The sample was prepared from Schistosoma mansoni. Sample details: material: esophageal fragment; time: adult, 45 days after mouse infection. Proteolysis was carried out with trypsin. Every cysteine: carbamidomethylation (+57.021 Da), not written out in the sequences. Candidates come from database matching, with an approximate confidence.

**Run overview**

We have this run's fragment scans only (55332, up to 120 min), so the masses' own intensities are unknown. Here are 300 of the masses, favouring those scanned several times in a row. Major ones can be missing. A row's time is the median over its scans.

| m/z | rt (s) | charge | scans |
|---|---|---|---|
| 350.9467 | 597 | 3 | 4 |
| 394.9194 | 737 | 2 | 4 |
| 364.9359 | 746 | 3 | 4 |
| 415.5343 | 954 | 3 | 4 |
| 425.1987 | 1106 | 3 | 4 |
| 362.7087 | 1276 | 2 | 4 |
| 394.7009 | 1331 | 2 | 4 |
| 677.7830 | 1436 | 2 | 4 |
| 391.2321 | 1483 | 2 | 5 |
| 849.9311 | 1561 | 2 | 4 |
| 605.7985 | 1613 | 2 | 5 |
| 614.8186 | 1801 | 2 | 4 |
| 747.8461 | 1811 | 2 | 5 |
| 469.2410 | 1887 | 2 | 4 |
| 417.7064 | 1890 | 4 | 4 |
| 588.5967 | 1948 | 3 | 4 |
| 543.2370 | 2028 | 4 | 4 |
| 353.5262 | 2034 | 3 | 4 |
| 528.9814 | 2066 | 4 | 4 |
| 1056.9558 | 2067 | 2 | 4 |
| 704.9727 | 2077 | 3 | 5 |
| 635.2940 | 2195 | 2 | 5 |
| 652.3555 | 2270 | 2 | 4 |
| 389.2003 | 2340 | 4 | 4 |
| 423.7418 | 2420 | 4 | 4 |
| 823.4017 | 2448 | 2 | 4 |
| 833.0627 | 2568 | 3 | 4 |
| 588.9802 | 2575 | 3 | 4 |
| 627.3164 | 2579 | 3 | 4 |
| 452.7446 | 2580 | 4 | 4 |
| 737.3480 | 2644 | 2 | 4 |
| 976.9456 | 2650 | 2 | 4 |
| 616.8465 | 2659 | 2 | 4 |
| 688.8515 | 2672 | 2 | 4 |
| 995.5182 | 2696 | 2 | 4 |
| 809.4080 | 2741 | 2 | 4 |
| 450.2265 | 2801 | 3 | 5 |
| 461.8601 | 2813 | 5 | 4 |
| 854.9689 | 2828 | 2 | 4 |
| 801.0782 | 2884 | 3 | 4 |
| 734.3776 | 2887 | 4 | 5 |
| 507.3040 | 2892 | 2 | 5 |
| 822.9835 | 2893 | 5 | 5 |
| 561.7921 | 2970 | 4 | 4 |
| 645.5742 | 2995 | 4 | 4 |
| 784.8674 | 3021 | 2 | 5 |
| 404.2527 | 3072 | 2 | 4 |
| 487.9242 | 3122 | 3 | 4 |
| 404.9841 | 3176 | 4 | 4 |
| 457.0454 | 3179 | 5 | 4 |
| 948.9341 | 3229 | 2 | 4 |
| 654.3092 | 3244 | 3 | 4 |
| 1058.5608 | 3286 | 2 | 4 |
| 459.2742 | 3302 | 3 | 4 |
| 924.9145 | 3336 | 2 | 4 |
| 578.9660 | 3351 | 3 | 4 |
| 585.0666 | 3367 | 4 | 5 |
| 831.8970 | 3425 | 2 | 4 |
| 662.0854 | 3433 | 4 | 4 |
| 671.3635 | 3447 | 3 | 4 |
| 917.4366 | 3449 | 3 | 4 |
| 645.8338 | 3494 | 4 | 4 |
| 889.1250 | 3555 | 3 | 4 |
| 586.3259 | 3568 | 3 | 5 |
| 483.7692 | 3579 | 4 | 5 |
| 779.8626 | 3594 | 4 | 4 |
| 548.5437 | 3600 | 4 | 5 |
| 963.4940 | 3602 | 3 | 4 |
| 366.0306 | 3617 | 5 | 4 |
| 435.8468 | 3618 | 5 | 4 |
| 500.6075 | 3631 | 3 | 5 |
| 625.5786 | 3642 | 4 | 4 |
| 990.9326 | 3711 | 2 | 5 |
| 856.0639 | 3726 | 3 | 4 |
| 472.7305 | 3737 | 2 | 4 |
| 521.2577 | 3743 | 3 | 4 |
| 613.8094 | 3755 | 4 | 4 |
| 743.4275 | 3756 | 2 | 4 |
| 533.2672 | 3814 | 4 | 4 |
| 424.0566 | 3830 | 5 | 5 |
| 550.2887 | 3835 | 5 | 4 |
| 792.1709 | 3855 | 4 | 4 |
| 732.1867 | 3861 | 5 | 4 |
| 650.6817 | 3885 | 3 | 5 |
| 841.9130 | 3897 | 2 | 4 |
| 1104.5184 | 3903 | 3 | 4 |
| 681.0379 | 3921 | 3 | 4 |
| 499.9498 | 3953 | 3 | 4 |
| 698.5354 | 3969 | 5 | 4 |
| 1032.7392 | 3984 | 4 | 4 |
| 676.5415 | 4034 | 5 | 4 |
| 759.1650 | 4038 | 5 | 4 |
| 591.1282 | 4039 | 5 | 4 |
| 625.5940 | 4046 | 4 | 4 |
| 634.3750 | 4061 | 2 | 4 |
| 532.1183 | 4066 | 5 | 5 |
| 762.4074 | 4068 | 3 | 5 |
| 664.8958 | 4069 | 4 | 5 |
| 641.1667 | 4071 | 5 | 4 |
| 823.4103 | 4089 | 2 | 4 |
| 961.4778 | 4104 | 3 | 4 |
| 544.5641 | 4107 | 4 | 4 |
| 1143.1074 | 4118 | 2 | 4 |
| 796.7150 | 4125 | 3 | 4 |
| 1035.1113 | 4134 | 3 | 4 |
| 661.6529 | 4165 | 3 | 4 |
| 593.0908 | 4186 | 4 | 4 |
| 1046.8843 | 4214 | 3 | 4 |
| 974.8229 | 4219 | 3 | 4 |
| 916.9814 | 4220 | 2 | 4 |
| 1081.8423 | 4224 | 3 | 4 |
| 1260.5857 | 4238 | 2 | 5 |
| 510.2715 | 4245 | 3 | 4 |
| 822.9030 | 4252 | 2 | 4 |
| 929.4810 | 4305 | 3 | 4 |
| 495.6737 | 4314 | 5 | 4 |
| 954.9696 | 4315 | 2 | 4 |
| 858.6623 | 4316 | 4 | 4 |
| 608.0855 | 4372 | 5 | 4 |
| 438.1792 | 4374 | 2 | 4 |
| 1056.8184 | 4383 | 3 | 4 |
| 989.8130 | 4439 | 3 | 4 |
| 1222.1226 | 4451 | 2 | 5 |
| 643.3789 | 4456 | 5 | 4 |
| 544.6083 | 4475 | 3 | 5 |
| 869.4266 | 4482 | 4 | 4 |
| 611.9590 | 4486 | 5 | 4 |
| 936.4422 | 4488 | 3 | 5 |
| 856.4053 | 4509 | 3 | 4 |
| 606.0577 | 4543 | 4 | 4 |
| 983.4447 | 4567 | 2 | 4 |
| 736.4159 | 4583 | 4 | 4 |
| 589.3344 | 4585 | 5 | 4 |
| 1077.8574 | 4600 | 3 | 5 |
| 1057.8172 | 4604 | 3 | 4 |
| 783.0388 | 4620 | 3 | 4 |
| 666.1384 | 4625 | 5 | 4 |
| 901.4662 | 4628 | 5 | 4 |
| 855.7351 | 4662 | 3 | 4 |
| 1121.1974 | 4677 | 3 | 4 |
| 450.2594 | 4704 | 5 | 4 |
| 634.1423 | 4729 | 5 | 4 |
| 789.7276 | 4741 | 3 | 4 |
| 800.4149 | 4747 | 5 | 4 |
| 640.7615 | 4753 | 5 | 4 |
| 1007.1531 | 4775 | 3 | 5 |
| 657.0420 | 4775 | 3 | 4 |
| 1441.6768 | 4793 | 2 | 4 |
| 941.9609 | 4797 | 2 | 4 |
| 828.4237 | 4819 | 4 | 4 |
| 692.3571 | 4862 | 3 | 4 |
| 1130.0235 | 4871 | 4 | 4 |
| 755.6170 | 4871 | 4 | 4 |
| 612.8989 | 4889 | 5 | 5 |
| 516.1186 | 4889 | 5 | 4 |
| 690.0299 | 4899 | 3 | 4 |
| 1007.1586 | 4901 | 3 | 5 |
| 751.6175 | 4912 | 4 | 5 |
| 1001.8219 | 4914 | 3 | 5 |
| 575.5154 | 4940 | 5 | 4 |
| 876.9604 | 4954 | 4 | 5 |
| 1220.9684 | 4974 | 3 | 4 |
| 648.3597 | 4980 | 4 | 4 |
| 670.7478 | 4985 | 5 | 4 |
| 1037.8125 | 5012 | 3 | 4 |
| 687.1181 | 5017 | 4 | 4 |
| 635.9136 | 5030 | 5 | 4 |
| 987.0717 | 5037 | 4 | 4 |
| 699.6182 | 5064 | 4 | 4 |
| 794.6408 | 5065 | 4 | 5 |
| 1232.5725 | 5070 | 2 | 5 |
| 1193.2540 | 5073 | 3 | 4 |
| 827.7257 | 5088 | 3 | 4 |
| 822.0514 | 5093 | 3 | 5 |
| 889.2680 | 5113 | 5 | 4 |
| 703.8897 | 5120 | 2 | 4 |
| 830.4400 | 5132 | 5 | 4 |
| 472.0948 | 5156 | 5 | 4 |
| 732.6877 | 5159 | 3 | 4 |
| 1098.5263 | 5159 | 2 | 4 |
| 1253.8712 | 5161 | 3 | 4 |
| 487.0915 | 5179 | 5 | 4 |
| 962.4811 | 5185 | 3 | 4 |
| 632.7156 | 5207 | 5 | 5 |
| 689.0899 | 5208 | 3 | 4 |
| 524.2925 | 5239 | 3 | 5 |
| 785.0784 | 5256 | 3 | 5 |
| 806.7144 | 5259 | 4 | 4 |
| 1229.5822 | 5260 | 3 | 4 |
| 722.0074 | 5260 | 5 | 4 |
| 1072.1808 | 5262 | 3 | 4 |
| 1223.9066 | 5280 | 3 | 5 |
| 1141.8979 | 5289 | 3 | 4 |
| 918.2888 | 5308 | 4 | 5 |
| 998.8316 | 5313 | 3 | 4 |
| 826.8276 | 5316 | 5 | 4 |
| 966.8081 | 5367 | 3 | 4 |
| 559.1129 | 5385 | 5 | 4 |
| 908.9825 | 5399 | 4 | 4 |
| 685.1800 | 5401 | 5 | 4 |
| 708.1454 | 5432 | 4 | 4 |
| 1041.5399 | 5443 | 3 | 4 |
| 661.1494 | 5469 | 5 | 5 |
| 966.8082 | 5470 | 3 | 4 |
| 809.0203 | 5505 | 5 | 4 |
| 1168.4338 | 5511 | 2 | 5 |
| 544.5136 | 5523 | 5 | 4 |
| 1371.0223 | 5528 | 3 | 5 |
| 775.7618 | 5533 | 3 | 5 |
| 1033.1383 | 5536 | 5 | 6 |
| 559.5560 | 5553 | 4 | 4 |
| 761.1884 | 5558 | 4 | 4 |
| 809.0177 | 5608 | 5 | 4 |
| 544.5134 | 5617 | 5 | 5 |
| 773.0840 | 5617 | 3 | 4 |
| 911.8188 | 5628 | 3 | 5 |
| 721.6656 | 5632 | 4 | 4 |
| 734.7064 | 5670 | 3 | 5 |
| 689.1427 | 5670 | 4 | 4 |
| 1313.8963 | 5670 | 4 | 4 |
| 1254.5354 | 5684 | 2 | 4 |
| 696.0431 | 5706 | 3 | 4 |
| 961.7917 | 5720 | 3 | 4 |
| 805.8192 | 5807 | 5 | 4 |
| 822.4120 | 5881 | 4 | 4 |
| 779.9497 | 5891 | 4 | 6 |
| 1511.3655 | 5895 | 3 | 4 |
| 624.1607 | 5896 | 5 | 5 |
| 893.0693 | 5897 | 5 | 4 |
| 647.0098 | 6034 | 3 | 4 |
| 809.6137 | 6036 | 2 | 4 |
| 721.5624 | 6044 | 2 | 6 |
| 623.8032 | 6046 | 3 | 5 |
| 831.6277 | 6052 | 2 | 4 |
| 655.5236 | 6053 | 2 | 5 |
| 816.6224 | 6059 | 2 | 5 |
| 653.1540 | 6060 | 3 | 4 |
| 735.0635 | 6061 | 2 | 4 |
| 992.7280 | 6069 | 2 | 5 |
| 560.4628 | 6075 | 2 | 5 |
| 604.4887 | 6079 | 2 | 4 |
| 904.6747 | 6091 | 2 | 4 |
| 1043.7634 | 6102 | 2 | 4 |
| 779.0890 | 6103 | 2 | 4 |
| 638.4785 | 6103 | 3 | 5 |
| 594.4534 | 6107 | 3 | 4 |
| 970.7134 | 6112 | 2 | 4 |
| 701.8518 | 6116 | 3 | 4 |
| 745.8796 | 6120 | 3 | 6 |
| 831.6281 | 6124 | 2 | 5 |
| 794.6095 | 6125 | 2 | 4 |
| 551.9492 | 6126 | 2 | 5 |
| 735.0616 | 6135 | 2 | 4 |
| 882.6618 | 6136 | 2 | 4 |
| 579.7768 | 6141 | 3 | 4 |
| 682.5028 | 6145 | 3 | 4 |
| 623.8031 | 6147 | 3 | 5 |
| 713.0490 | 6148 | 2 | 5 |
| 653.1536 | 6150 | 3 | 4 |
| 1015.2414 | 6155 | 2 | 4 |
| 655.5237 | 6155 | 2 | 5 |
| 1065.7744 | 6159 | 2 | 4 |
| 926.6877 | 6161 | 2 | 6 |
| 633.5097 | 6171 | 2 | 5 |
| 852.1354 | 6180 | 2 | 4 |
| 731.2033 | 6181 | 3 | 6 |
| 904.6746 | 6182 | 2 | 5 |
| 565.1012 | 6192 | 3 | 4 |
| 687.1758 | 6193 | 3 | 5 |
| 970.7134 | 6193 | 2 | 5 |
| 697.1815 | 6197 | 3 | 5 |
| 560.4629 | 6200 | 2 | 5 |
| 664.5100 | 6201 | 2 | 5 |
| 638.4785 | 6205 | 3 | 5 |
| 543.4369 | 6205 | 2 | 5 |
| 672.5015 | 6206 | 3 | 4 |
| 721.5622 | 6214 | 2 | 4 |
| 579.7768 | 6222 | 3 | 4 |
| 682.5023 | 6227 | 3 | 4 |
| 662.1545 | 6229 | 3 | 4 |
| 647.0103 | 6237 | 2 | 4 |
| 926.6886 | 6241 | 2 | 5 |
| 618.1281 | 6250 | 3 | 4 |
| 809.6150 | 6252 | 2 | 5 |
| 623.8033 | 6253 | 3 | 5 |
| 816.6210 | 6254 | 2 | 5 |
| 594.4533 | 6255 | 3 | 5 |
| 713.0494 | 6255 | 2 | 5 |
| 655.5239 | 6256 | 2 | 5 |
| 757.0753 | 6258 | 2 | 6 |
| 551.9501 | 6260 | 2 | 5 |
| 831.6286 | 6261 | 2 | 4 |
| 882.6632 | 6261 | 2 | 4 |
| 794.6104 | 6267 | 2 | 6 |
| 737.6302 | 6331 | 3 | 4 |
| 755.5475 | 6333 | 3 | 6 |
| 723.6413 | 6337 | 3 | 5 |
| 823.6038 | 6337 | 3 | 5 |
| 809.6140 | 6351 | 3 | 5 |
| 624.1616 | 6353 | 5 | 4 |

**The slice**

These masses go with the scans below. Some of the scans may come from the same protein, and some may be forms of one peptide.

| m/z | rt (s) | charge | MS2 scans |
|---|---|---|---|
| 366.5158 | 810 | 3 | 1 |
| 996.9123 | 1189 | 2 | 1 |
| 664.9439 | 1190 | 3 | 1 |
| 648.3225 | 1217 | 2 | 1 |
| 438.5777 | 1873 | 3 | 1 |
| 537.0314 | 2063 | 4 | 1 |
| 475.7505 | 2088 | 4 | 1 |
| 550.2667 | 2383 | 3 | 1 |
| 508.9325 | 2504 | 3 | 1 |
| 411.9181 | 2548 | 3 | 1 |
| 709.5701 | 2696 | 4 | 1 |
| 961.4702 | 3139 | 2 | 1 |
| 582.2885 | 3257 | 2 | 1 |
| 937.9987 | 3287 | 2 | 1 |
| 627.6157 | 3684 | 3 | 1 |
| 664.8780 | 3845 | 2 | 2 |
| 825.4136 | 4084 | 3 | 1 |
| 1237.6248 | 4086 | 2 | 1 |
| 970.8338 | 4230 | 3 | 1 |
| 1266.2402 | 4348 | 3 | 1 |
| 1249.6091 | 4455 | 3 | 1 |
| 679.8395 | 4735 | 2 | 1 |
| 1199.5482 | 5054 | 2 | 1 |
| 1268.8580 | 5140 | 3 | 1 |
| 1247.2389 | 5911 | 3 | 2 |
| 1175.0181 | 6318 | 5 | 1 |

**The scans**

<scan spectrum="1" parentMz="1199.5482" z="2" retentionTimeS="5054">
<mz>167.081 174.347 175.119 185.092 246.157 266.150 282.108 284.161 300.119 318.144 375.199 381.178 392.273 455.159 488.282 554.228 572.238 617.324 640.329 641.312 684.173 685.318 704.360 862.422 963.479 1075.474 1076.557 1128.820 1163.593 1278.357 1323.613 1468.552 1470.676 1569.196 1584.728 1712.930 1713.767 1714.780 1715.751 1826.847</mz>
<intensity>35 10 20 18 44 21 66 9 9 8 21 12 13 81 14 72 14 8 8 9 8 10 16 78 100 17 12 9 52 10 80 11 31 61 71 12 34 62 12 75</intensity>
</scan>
Peak labels:
175.119: y1
246.157: y2
375.199: y3
488.282: y4
617.324: y5
704.360: y6
862.422: y8
963.479: y9
1076.557: y10
1163.593: y11
1323.613: y12
1470.676: y13
1584.728: y14
1713.767: y15
1826.847: y16
572.238: b5
685.318: b6
1075.474: b9
455.159: b4-H2O
554.228: b5-H2O
167.081: internal PS-H2O
185.092: internal PS
266.150: internal PSV-H2O
282.108: internal DPS-H2O
284.161: internal PSV
300.119: internal DPS
640.329: internal PSVIEN
1714.780: y15 13C
Likeliest peptide: [+42.0106]-MDPSVIENFCSITGTSEIEAR - firm
From: NSFL1 cofactor p47 (G4VAK6)

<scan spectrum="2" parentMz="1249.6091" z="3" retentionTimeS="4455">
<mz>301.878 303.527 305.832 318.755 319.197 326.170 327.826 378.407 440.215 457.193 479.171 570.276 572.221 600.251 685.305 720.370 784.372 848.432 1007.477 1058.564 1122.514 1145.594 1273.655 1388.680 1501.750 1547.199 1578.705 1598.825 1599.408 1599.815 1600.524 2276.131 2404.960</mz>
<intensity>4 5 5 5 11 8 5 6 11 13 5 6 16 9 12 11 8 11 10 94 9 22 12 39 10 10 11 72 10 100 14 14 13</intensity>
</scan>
Peak labels:
319.197: y3
720.370: y6
848.432: y7
1058.564: y9
1145.594: y10
1273.655: y11
1388.680: y12
1501.750: y13
1598.825: y14
1007.477: b9
1122.514: b10
1578.705: b14
326.170: internal IDP
457.193: internal PTEE
570.276: internal PTEEL
1599.815: y14 13C
Likeliest peptide: YSIGEACLIDPTEELVETQPIDQSPIQQCLATK - good
From: Ubiquitin carboxyl-terminal hydrolase MINDY (A0A3Q0KTX6)

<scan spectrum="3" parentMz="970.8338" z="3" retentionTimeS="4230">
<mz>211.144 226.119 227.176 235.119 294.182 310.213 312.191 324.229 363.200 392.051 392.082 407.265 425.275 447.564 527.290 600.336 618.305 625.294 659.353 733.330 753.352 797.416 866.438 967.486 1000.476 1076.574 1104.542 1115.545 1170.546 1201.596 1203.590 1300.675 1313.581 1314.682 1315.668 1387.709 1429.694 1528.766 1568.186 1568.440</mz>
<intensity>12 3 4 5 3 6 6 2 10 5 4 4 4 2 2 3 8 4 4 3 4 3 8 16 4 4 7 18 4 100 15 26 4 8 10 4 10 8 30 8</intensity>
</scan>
Peak labels:
363.200: y3
625.294: y5
753.352: y6
866.438: y7
967.486: y8
1104.542: y9
1201.596: y10
1314.682: y11
1429.694: y12
1528.766: y13
211.144: b2
324.229: b3
425.275: b4
407.265: b4-H2O
235.119: internal PH
294.182: internal PIT-H2O
312.191: internal PIT
Likeliest peptide: IPITLNDNTVSDVVDIPHTLQFDTSR - firm
From: Oxysterol-binding protein (A0A3Q0KTU9)

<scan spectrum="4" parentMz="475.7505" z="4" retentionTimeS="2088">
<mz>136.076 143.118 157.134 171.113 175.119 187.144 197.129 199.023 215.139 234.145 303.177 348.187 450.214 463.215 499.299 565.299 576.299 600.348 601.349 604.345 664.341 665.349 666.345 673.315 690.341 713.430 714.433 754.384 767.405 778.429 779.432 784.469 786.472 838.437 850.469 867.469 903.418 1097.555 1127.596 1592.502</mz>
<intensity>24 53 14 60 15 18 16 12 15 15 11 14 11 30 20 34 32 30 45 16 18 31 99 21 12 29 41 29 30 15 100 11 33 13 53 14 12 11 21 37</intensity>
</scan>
Peak labels:
234.145: y2
348.187: y3
463.215: y4
576.299: y5
690.341: y6
754.384: b7
867.469: b8
1097.555: b10
673.315: y6-NH3
Likeliest peptide: GKREPGEITELNLDNSK - firm
From: Acidic leucine-rich nuclear phosphoprotein 32-related protein (SMV0119, Q86QS6)

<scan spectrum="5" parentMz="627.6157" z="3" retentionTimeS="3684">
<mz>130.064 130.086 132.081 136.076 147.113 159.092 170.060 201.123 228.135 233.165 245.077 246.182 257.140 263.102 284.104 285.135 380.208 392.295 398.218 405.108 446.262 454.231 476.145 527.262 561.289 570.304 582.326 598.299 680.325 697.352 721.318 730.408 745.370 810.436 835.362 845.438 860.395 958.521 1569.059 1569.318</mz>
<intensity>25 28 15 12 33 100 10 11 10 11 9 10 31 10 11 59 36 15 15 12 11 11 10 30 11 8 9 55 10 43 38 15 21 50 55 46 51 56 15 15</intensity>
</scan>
Peak labels:
147.113: y1
246.182: y2
446.262: y4
561.289: y5
721.318: y6
835.362: y7
285.135: b2
398.218: b3
527.262: b4
598.299: b5
745.370: b6
860.395: b7
130.086: y1-NH3
380.208: b3-H2O
257.140: a2
570.304: a5
245.077: internal DE
263.102: internal FD
405.108: internal CDE
476.145: internal CDEA
159.092: immonium W
Likeliest peptide: HFLEAFDWNCDEAVK - firm
From: NSFL1 cofactor p47 (G4VAK6)
Likely interfering peptide: DLKPENILLDENLNIK [z=3] - b6 697.352, y6 730.408, b7 810.436, y7 845.438, y8 958.521

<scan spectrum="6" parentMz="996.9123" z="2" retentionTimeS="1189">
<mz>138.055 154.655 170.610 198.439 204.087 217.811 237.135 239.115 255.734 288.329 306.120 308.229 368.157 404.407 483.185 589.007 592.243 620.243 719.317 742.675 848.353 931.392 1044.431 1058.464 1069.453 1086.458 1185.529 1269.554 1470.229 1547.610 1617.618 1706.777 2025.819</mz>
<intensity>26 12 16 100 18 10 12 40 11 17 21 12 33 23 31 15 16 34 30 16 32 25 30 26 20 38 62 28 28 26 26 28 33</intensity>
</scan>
Peak labels:
1044.431: y10
239.115: b2
368.157: b3
483.185: b4
620.243: b5
719.317: b6
848.353: b7
1086.458: b9
1185.529: b10
931.392: b8-H2O
1058.464: a9
Likeliest peptide: HTEDHVETHVENGSTADD - firm
From: Acidic leucine-rich nuclear phosphoprotein 32-related protein (SMV0119, Q86QS6)

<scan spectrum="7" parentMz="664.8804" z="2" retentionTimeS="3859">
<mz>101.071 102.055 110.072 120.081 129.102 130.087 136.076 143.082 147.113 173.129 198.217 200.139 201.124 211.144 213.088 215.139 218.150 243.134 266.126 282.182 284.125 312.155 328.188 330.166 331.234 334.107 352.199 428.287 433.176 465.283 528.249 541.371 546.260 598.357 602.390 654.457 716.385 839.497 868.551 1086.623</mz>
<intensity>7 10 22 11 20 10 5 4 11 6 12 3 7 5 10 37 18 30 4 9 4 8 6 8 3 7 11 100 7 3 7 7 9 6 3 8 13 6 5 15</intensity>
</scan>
Peak labels:
147.113: y1
218.150: y2
331.234: y3
428.287: y4
541.371: y5
654.457: y6
868.551: y8
1086.623: y10
243.134: b2
330.166: b3
129.102: y1-H2O
130.087: y1-NH3
200.139: y2-H2O
201.124: y2-NH3
312.155: b3-H2O
215.139: a2
211.144: internal IP
282.182: internal PLA
328.188: internal DVL
334.107: internal SMD
433.176: internal SMDV
102.055: immonium E
Likeliest peptide: IESMDVLIPLAK - firm
From: Acidic leucine-rich nuclear phosphoprotein 32-related protein (SMV0119, Q86QS6)

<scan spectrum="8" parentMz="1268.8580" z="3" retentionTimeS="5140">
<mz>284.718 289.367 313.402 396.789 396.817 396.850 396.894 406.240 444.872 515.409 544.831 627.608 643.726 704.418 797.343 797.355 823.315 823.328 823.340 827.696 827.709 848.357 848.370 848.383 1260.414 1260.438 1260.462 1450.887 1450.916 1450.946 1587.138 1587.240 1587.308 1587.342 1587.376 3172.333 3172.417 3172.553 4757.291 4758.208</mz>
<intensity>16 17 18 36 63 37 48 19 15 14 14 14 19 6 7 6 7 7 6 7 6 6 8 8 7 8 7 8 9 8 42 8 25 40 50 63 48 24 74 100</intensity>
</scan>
Peak labels: -
Likeliest peptide: unknown

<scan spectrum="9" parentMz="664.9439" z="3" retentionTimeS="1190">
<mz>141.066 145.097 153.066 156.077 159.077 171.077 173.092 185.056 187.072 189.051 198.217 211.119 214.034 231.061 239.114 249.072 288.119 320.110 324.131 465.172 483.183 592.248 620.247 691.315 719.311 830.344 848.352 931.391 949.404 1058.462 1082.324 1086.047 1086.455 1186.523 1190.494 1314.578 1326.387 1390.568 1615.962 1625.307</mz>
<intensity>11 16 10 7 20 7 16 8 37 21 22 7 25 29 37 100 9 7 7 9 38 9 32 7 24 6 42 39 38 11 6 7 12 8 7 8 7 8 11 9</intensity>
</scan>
Same neutral mass as scan 6, in a different charge state and at about the same time. Recurring here: scan 6's b2, b4, b5, b6, b7 and b9.
Peak labels:
249.072: y2
320.110: y3
239.114: b2
483.183: b4
620.247: b5
719.311: b6
848.352: b7
949.404: b8
1086.455: b9
1314.578: b11
231.061: y2-H2O
465.172: b4-H2O
830.344: b7-H2O
931.391: b8-H2O
211.119: a2
592.248: a5
691.315: a6
1058.462: a9
145.097: internal TA-CO
159.077: internal AD-CO
173.092: internal TA
187.072: internal AD
288.119: internal TAD
Likeliest peptide: HTEDHVETHVENGSTADD - firm
From: Acidic leucine-rich nuclear phosphoprotein 32-related protein (SMV0119, Q86QS6)

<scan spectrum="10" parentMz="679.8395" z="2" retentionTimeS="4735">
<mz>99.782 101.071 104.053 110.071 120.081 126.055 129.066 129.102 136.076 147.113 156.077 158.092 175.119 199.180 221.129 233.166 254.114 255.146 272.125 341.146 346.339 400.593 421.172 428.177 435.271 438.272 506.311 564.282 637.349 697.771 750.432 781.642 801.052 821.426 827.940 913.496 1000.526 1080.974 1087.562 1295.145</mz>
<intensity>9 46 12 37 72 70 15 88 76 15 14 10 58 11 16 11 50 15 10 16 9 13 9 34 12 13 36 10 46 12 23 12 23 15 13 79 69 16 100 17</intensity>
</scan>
Peak labels:
175.119: y1
435.271: y3
506.311: y4
637.349: y5
750.432: y6
913.496: y7
1000.526: y8
1087.562: y9
272.125: b2
158.092: y1-NH3
254.114: b2-H2O
341.146: b3-H2O
428.177: b4-H2O
101.071: immonium Q
104.053: immonium M
120.081: immonium F
136.076: immonium Y
Likeliest peptide: [+42.0106]-TQSSYLMAFIR - good
From: Exocyst complex component Sec8 (A0A3Q0KDL3)

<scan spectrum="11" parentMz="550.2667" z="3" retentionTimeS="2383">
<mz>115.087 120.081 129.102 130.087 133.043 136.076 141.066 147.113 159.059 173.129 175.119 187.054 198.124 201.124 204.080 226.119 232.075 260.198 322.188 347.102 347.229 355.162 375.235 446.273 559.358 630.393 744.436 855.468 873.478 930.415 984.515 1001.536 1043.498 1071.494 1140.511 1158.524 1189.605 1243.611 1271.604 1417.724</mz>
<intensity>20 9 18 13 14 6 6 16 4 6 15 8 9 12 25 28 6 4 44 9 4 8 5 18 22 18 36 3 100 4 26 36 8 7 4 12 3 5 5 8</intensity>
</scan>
Peak labels:
147.113: y1
260.198: y2
347.229: y3
1189.605: y10
1417.724: y12
232.075: b2
347.102: b3
129.102: y1-H2O
130.087: y1-NH3
322.188: y6-NH3 2+
133.043: a1
204.080: a2
Likeliest peptide: CADIEEDRLAESIK - good
From: Putative nuclear autoantigenic sperm protein (Nasp) (G4VNL6)

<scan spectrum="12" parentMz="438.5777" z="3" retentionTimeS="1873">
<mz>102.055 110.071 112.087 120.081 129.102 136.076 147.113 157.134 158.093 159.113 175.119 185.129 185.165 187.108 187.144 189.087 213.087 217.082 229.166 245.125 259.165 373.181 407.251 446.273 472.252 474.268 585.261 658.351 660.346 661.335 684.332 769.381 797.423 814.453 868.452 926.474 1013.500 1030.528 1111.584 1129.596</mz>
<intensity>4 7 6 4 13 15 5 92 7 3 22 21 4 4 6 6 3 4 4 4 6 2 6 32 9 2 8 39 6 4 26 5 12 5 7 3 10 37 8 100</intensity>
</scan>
Peak labels:
175.119: y1
446.273: y4
658.351: y6
814.453: y7
472.252: y8 2+
1030.528: y9
1129.596: y10
185.129: b2
868.452: b8
158.093: y1-NH3
245.125: y2-NH3
797.423: y7-NH3
926.474: y8-NH3
1013.500: y9-NH3
1111.584: y10-H2O
157.134: a2
159.113: internal VS-CO
187.108: internal VS
189.087: internal SE-CO
213.087: internal PD
217.082: internal SE
373.181: internal SER
102.055: immonium E
112.087: immonium R-NH3
Likeliest peptide: AIVSERPDLASR - firm
From: NSFL1 cofactor p47 (G4VAK6)

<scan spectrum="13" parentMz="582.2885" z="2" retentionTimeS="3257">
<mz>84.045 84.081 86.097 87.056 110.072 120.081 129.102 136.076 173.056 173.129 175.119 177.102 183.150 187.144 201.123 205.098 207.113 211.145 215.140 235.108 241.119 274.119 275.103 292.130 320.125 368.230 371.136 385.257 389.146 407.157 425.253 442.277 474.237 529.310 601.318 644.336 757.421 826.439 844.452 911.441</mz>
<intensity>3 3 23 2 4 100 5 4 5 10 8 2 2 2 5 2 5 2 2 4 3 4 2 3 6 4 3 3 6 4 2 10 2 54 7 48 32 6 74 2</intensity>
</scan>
Peak labels:
175.119: y1
385.257: y3
442.277: y4
529.310: y5
644.336: y6
757.421: y7
844.452: y8
173.056: b2
320.125: b3
407.157: b4
368.230: y3-NH3
425.253: y4-NH3
826.439: y8-H2O
389.146: b4-H2O
292.130: a3
173.129: internal SL-CO
177.102: internal GF-CO
183.150: internal PL-CO
201.123: internal SL
205.098: internal GF
207.113: internal FS-CO
211.145: internal PL
235.108: internal FS
86.097: immonium L/I
120.081: immonium F
Likeliest peptide: DGFSLDSGPLR - firm
From: NSFL1 cofactor p47 (G4VAK6)

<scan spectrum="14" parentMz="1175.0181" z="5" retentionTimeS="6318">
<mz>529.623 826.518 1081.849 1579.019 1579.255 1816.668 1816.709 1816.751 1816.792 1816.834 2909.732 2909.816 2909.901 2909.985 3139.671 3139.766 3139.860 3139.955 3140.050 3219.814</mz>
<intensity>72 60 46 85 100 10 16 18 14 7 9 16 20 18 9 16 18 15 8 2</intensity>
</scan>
Peak labels: -
Likeliest peptide: none found

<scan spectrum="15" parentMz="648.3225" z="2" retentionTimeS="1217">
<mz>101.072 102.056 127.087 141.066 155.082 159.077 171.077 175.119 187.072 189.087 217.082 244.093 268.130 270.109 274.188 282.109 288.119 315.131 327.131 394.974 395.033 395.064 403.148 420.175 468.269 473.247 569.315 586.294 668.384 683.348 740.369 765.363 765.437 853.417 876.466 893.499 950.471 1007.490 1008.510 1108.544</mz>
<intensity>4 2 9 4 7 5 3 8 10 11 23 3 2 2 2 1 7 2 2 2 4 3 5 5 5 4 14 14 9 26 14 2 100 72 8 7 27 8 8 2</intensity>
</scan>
Peak labels:
175.119: y1
217.082: b2
288.119: b3
270.109: b3-H2O
189.087: a2
101.072: immonium Q
102.056: immonium E
Likeliest peptide: SEASYRAQVER - good
From: Centrosomal protein of 44 kDa (A0A3Q0KNY6)

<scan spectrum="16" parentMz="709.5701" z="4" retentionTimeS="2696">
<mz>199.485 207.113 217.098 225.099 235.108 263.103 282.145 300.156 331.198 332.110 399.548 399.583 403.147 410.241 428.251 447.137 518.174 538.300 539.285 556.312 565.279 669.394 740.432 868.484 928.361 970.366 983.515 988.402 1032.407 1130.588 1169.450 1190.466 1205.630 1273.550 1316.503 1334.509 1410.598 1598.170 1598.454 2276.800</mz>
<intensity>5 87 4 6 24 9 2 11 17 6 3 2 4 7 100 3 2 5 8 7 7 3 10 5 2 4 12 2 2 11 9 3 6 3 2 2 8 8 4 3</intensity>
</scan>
Peak labels:
331.198: y3
428.251: y4
556.312: y5
669.394: y6
740.432: y7
868.484: y8
983.515: y9
1130.588: y10
235.108: b2
410.241: y4-H2O
538.300: y5-H2O
539.285: y5-NH3
217.098: b2-H2O
207.113: a2
225.099: internal HS
263.103: internal FD
282.145: internal PPS
332.110: internal DSE
403.147: internal SEDA
447.137: internal DSED
Likeliest peptide: AYFDSEDAVHSSDGSHFDQAIQPPSK - good
From: NSFL1 cofactor p47 (G4VAK6)

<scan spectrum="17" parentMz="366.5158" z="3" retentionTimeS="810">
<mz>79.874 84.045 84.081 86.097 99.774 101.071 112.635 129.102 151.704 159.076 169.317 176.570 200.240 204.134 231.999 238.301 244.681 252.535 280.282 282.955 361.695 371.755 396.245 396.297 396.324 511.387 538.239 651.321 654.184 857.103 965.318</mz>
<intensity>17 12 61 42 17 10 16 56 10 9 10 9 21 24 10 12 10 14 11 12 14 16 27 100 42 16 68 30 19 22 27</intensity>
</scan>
Peak labels:
204.134: y2
538.239: b4
651.321: b5
129.102: y1-H2O
84.045: immonium E-H2O
84.081: immonium K-NH3
86.097: immonium L/I
101.071: immonium Q
Likeliest peptide: RHEDIQDGK - good
From: Acidic leucine-rich nuclear phosphoprotein 32-related protein (SMV0119, Q86QS6)

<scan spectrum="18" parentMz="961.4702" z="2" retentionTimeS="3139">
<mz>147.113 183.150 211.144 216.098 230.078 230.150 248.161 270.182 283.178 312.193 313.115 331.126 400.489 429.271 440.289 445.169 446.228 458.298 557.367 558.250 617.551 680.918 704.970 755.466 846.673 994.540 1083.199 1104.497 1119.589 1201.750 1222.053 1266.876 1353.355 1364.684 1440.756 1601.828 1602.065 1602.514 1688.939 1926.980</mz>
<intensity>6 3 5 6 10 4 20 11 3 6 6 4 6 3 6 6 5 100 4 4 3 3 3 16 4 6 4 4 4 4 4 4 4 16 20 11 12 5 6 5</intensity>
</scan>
Peak labels:
147.113: y1
248.161: y2
458.298: y4
557.367: y5
755.466: y7
1364.684: y12
230.078: b2
331.126: b3
445.169: b4
558.250: b5
230.150: y2-H2O
440.289: y4-H2O
313.115: b3-H2O
183.150: internal PL-CO
211.144: internal PL
216.098: internal NT
312.193: internal PLT
Likeliest peptide: DNTNINMYSNPTVPLTK - firm
From: Oxysterol-binding protein (A0A3Q0KTU9)

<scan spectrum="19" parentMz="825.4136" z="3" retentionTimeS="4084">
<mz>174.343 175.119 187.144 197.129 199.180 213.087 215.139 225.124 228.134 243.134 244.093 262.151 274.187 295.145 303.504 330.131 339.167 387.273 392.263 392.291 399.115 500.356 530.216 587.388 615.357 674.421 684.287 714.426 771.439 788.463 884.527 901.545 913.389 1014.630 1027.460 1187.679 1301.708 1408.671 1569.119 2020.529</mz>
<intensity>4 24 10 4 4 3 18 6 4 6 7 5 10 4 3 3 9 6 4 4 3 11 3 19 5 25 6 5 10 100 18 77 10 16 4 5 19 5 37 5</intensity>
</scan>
Peak labels:
175.119: y1
274.187: y2
387.273: y3
500.356: y4
587.388: y5
674.421: y6
788.463: y7
901.545: y8
1014.630: y9
1301.708: y12
243.134: b2
771.439: y7-NH3
884.527: y8-NH3
225.124: b2-H2O
339.167: b3-H2O
684.287: b6-H2O
913.389: b8-H2O
1027.460: b9-NH3
215.139: a2
228.134: internal LN
244.093: internal NE
Likeliest peptide: ELNEDTQTLEDGDLLNSSLIVR - firm
From: NSFL1 cofactor p47 (G4VAK6)

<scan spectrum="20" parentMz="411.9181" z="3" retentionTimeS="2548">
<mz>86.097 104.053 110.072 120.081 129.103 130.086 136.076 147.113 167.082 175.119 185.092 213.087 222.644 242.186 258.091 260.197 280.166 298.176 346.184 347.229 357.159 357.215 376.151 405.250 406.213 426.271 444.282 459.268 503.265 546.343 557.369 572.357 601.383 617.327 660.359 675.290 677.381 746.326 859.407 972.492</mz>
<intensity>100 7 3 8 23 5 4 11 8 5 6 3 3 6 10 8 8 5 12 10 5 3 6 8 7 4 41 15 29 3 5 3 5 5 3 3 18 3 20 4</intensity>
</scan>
Peak labels:
147.113: y1
260.197: y2
347.229: y3
444.282: y4
222.644: y4 2+
557.369: y5
129.103: b2 2+
546.343: b5
677.381: b6
130.086: y1-NH3
426.271: y4-H2O
660.359: b6-NH3
167.082: internal PS-H2O
185.092: internal PS
280.166: internal IPS-H2O
298.176: internal IPS
86.097: immonium L/I
104.053: immonium M
120.081: immonium F
Likeliest peptide: KKAFAMIPSLK - firm
From: Acidic leucine-rich nuclear phosphoprotein 32-related protein (SMV0119, Q86QS6)
Likely interfering peptide: LKYPDLPCVK [z=3] - b2 242.186, b3 405.250, y3 406.213, y4 503.265, b5 617.327

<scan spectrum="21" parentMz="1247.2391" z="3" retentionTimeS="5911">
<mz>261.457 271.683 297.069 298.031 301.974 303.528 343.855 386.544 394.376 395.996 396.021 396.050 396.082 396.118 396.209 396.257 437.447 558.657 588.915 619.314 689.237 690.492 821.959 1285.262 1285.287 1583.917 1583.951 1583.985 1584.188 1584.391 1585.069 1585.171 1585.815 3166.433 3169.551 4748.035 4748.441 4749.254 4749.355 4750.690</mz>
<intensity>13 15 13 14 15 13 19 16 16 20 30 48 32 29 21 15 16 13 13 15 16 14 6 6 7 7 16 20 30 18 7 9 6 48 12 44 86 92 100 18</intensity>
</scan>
Peak labels: -
Likeliest peptide: no confident match

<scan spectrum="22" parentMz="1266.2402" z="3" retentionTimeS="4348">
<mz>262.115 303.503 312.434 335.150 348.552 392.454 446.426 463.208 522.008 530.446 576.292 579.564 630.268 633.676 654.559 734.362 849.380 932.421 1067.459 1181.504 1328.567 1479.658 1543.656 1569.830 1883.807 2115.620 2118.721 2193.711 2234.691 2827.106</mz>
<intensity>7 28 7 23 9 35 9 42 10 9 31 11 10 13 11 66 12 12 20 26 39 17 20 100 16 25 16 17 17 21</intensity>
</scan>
Peak labels: -
Likeliest peptide: unassigned

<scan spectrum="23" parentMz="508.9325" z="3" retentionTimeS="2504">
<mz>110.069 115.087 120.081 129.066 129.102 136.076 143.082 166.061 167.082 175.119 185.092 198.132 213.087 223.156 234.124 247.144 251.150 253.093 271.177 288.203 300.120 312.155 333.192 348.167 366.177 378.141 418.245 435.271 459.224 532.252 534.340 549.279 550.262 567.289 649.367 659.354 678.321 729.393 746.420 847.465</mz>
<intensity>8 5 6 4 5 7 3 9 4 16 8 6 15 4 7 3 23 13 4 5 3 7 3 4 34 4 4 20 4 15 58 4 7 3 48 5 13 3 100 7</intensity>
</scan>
Peak labels:
175.119: y1
288.203: y2
435.271: y3
534.340: y4
649.367: y5
746.420: y6
847.465: y7
251.150: b2
366.177: b3
550.262: b5
678.321: b6
271.177: y2-NH3
418.245: y3-NH3
729.393: y6-NH3
348.167: b3-H2O
532.252: b5-H2O
223.156: a2
167.082: internal PS-H2O
185.092: internal PS
213.087: internal DP
247.144: internal VF
253.093: internal HD
300.120: internal DPS
312.155: internal PDV
459.224: internal PDVF
110.069: immonium H
120.081: immonium F
Likeliest peptide: IHDPSQTPDVFIR - firm
From: NSFL1 cofactor p47 (G4VAK6)

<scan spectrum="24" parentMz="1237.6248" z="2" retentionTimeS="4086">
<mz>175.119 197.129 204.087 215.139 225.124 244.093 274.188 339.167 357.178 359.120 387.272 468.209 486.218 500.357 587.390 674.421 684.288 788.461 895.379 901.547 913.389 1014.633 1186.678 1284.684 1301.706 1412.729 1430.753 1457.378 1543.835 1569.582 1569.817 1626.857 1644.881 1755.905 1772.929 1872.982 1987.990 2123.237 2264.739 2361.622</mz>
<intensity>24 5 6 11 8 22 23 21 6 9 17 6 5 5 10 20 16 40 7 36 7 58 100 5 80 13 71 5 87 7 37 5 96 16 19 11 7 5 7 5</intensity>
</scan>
The same neutral mass as scan 19, at another charge and at about the same time. Shared peaks include that scan's y3, y4, y5, y6, y7, y8, y9 and y12.
Peak labels:
175.119: y1
274.188: y2
387.272: y3
500.357: y4
587.390: y5
674.421: y6
788.461: y7
901.547: y8
1014.633: y9
1186.678: y11
1301.706: y12
1430.753: y13
1543.835: y14
1644.881: y15
1772.929: y16
357.178: b3
486.218: b4
1284.684: y12-NH3
1412.729: y13-H2O
1626.857: y15-H2O
1755.905: y16-NH3
225.124: b2-H2O
339.167: b3-H2O
468.209: b4-H2O
684.288: b6-H2O
913.389: b8-H2O
215.139: a2
244.093: internal NE
359.120: internal NED
Likeliest peptide: ELNEDTQTLEDGDLLNSSLIVR - good
From: NSFL1 cofactor p47 (G4VAK6)

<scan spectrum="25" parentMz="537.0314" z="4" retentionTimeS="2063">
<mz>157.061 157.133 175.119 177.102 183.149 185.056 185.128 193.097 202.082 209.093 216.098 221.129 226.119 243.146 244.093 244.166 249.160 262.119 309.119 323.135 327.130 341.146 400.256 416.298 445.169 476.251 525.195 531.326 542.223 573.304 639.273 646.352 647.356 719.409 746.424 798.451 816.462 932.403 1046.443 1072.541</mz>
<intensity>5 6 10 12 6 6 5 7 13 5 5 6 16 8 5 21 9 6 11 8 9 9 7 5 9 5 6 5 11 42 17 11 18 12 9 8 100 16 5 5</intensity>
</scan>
Peak labels:
244.166: y2
719.409: y6
816.462: y7
202.082: b2
445.169: b4
542.223: b5
639.273: b6
798.451: y7-H2O
185.056: b2-NH3
525.195: b5-NH3
216.098: internal NE-CO
243.146: internal NK
244.093: internal NE
262.119: internal FN
323.135: internal NEP-H2O
341.146: internal NEP
476.251: internal PYSK
573.304: internal PPYSK
Likeliest peptide: SNNEPPLSTFNKPPYSKPK - good
From: NSFL1 cofactor p47 (G4VAK6)

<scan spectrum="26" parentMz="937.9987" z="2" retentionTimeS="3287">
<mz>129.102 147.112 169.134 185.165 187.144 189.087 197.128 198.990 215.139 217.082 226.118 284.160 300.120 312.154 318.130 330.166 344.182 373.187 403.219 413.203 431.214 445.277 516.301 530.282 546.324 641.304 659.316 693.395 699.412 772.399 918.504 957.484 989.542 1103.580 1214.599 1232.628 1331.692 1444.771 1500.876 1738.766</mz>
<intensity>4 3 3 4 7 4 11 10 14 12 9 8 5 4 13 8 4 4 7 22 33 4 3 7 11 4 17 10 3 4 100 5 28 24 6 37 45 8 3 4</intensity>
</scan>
Peak labels:
147.112: y1
445.277: y4
546.324: y5
693.395: y6
918.504: y8
989.542: y9
1103.580: y10
1232.628: y11
1331.692: y12
1444.771: y13
215.139: b2
431.214: b4
772.399: b7
957.484: b9
129.102: y1-H2O
197.128: b2-H2O
284.160: b3-H2O
413.203: b4-H2O
187.144: a2
403.219: a4
189.087: internal TS
217.082: internal SE
226.118: internal PQ
300.120: internal TSE-H2O
312.154: internal SEI-H2O
318.130: internal TSE
330.166: internal SEI
373.187: internal PQF
659.316: internal PQFTNA
Likeliest peptide: ITSEIVENAPQFTNAIK - firm
From: U2 small nuclear ribonucleoprotein A' (G4V7P9)

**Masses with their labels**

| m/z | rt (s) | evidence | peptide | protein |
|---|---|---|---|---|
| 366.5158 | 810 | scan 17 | RHEDIQDGK | SMV0119 |
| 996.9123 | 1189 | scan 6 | HTEDHVETHVENGSTADD | SMV0119 |
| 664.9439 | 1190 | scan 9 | HTEDHVETHVENGSTADD | SMV0119 |
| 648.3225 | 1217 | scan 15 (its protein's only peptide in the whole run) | SEASYRAQVER | Centrosomal protein of 44 kDa (A0A3Q0KNY6) (rests on one peptide) |
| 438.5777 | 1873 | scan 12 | AIVSERPDLASR | NSFL1 cofactor p47 (G4VAK6) |
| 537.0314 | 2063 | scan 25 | SNNEPPLSTFNKPPYSKPK | NSFL1 cofactor p47 (G4VAK6) |
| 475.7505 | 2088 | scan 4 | GKREPGEITELNLDNSK | SMV0119 |
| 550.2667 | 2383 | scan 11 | CADIEEDRLAESIK | Putative nuclear autoantigenic sperm protein (Nasp) (G4VNL6) |
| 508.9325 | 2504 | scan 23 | IHDPSQTPDVFIR | NSFL1 cofactor p47 (G4VAK6) |
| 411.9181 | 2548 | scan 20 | KKAFAMIPSLK | SMV0119 |
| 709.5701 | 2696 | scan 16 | AYFDSEDAVHSSDGSHFDQAIQPPSK | NSFL1 cofactor p47 (G4VAK6) |
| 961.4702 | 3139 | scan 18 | DNTNINMYSNPTVPLTK | Oxysterol-binding protein (A0A3Q0KTU9) |
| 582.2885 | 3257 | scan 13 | DGFSLDSGPLR | NSFL1 cofactor p47 (G4VAK6) |
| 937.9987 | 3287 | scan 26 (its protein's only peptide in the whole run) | ITSEIVENAPQFTNAIK | U2 small nuclear ribonucleoprotein A' (G4V7P9) (rests on one peptide) |
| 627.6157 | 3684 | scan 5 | HFLEAFDWNCDEAVK | NSFL1 cofactor p47 (G4VAK6) |
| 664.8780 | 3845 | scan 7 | IESMDVLIPLAK | SMV0119 |
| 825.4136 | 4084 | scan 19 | ELNEDTQTLEDGDLLNSSLIVR | NSFL1 cofactor p47 (G4VAK6) |
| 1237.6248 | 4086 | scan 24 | ELNEDTQTLEDGDLLNSSLIVR | NSFL1 cofactor p47 (G4VAK6) |
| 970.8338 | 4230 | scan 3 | IPITLNDNTVSDVVDIPHTLQFDTSR | Oxysterol-binding protein (A0A3Q0KTU9) |
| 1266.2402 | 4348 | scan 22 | unassigned | - |
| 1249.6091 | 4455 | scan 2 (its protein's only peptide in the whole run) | YSIGEACLIDPTEELVETQPIDQSPIQQCLATK | Ubiquitin carboxyl-terminal hydrolase MINDY (A0A3Q0KTX6) (rests on one peptide) |
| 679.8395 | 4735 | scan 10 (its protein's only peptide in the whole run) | [+42.0106]-TQSSYLMAFIR | Exocyst complex component Sec8 (A0A3Q0KDL3) (rests on one peptide) |
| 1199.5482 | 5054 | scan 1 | [+42.0106]-MDPSVIENFCSITGTSEIEAR | NSFL1 cofactor p47 (G4VAK6) |
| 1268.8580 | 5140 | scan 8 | unassigned | - |
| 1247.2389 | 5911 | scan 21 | unassigned | - |
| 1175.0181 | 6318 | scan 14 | unassigned | - |

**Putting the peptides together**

- Scans 1, 5, 12, 13, 16, 19, 23, 24 and 25: 8 peptides of NSFL1 cofactor p47 (G4VAK6). These scans cover residues 1-81, 128-140, 214-224, 348-359 and 371-392 of its 394 residues.
- Scans 3 and 18: 2 peptides of Oxysterol-binding protein (A0A3Q0KTU9). These scans cover residues 190-215 and 394-410 of its 883 residues.
- Scans 4, 6, 7, 9, 17 and 20: 5 peptides of Acidic leucine-rich nuclear phosphoprotein 32-related protein (SMV0119, Q86QS6). These scans cover residues 12-28, 97-108, 130-140, 236-244 and 258-275 of its 275 residues.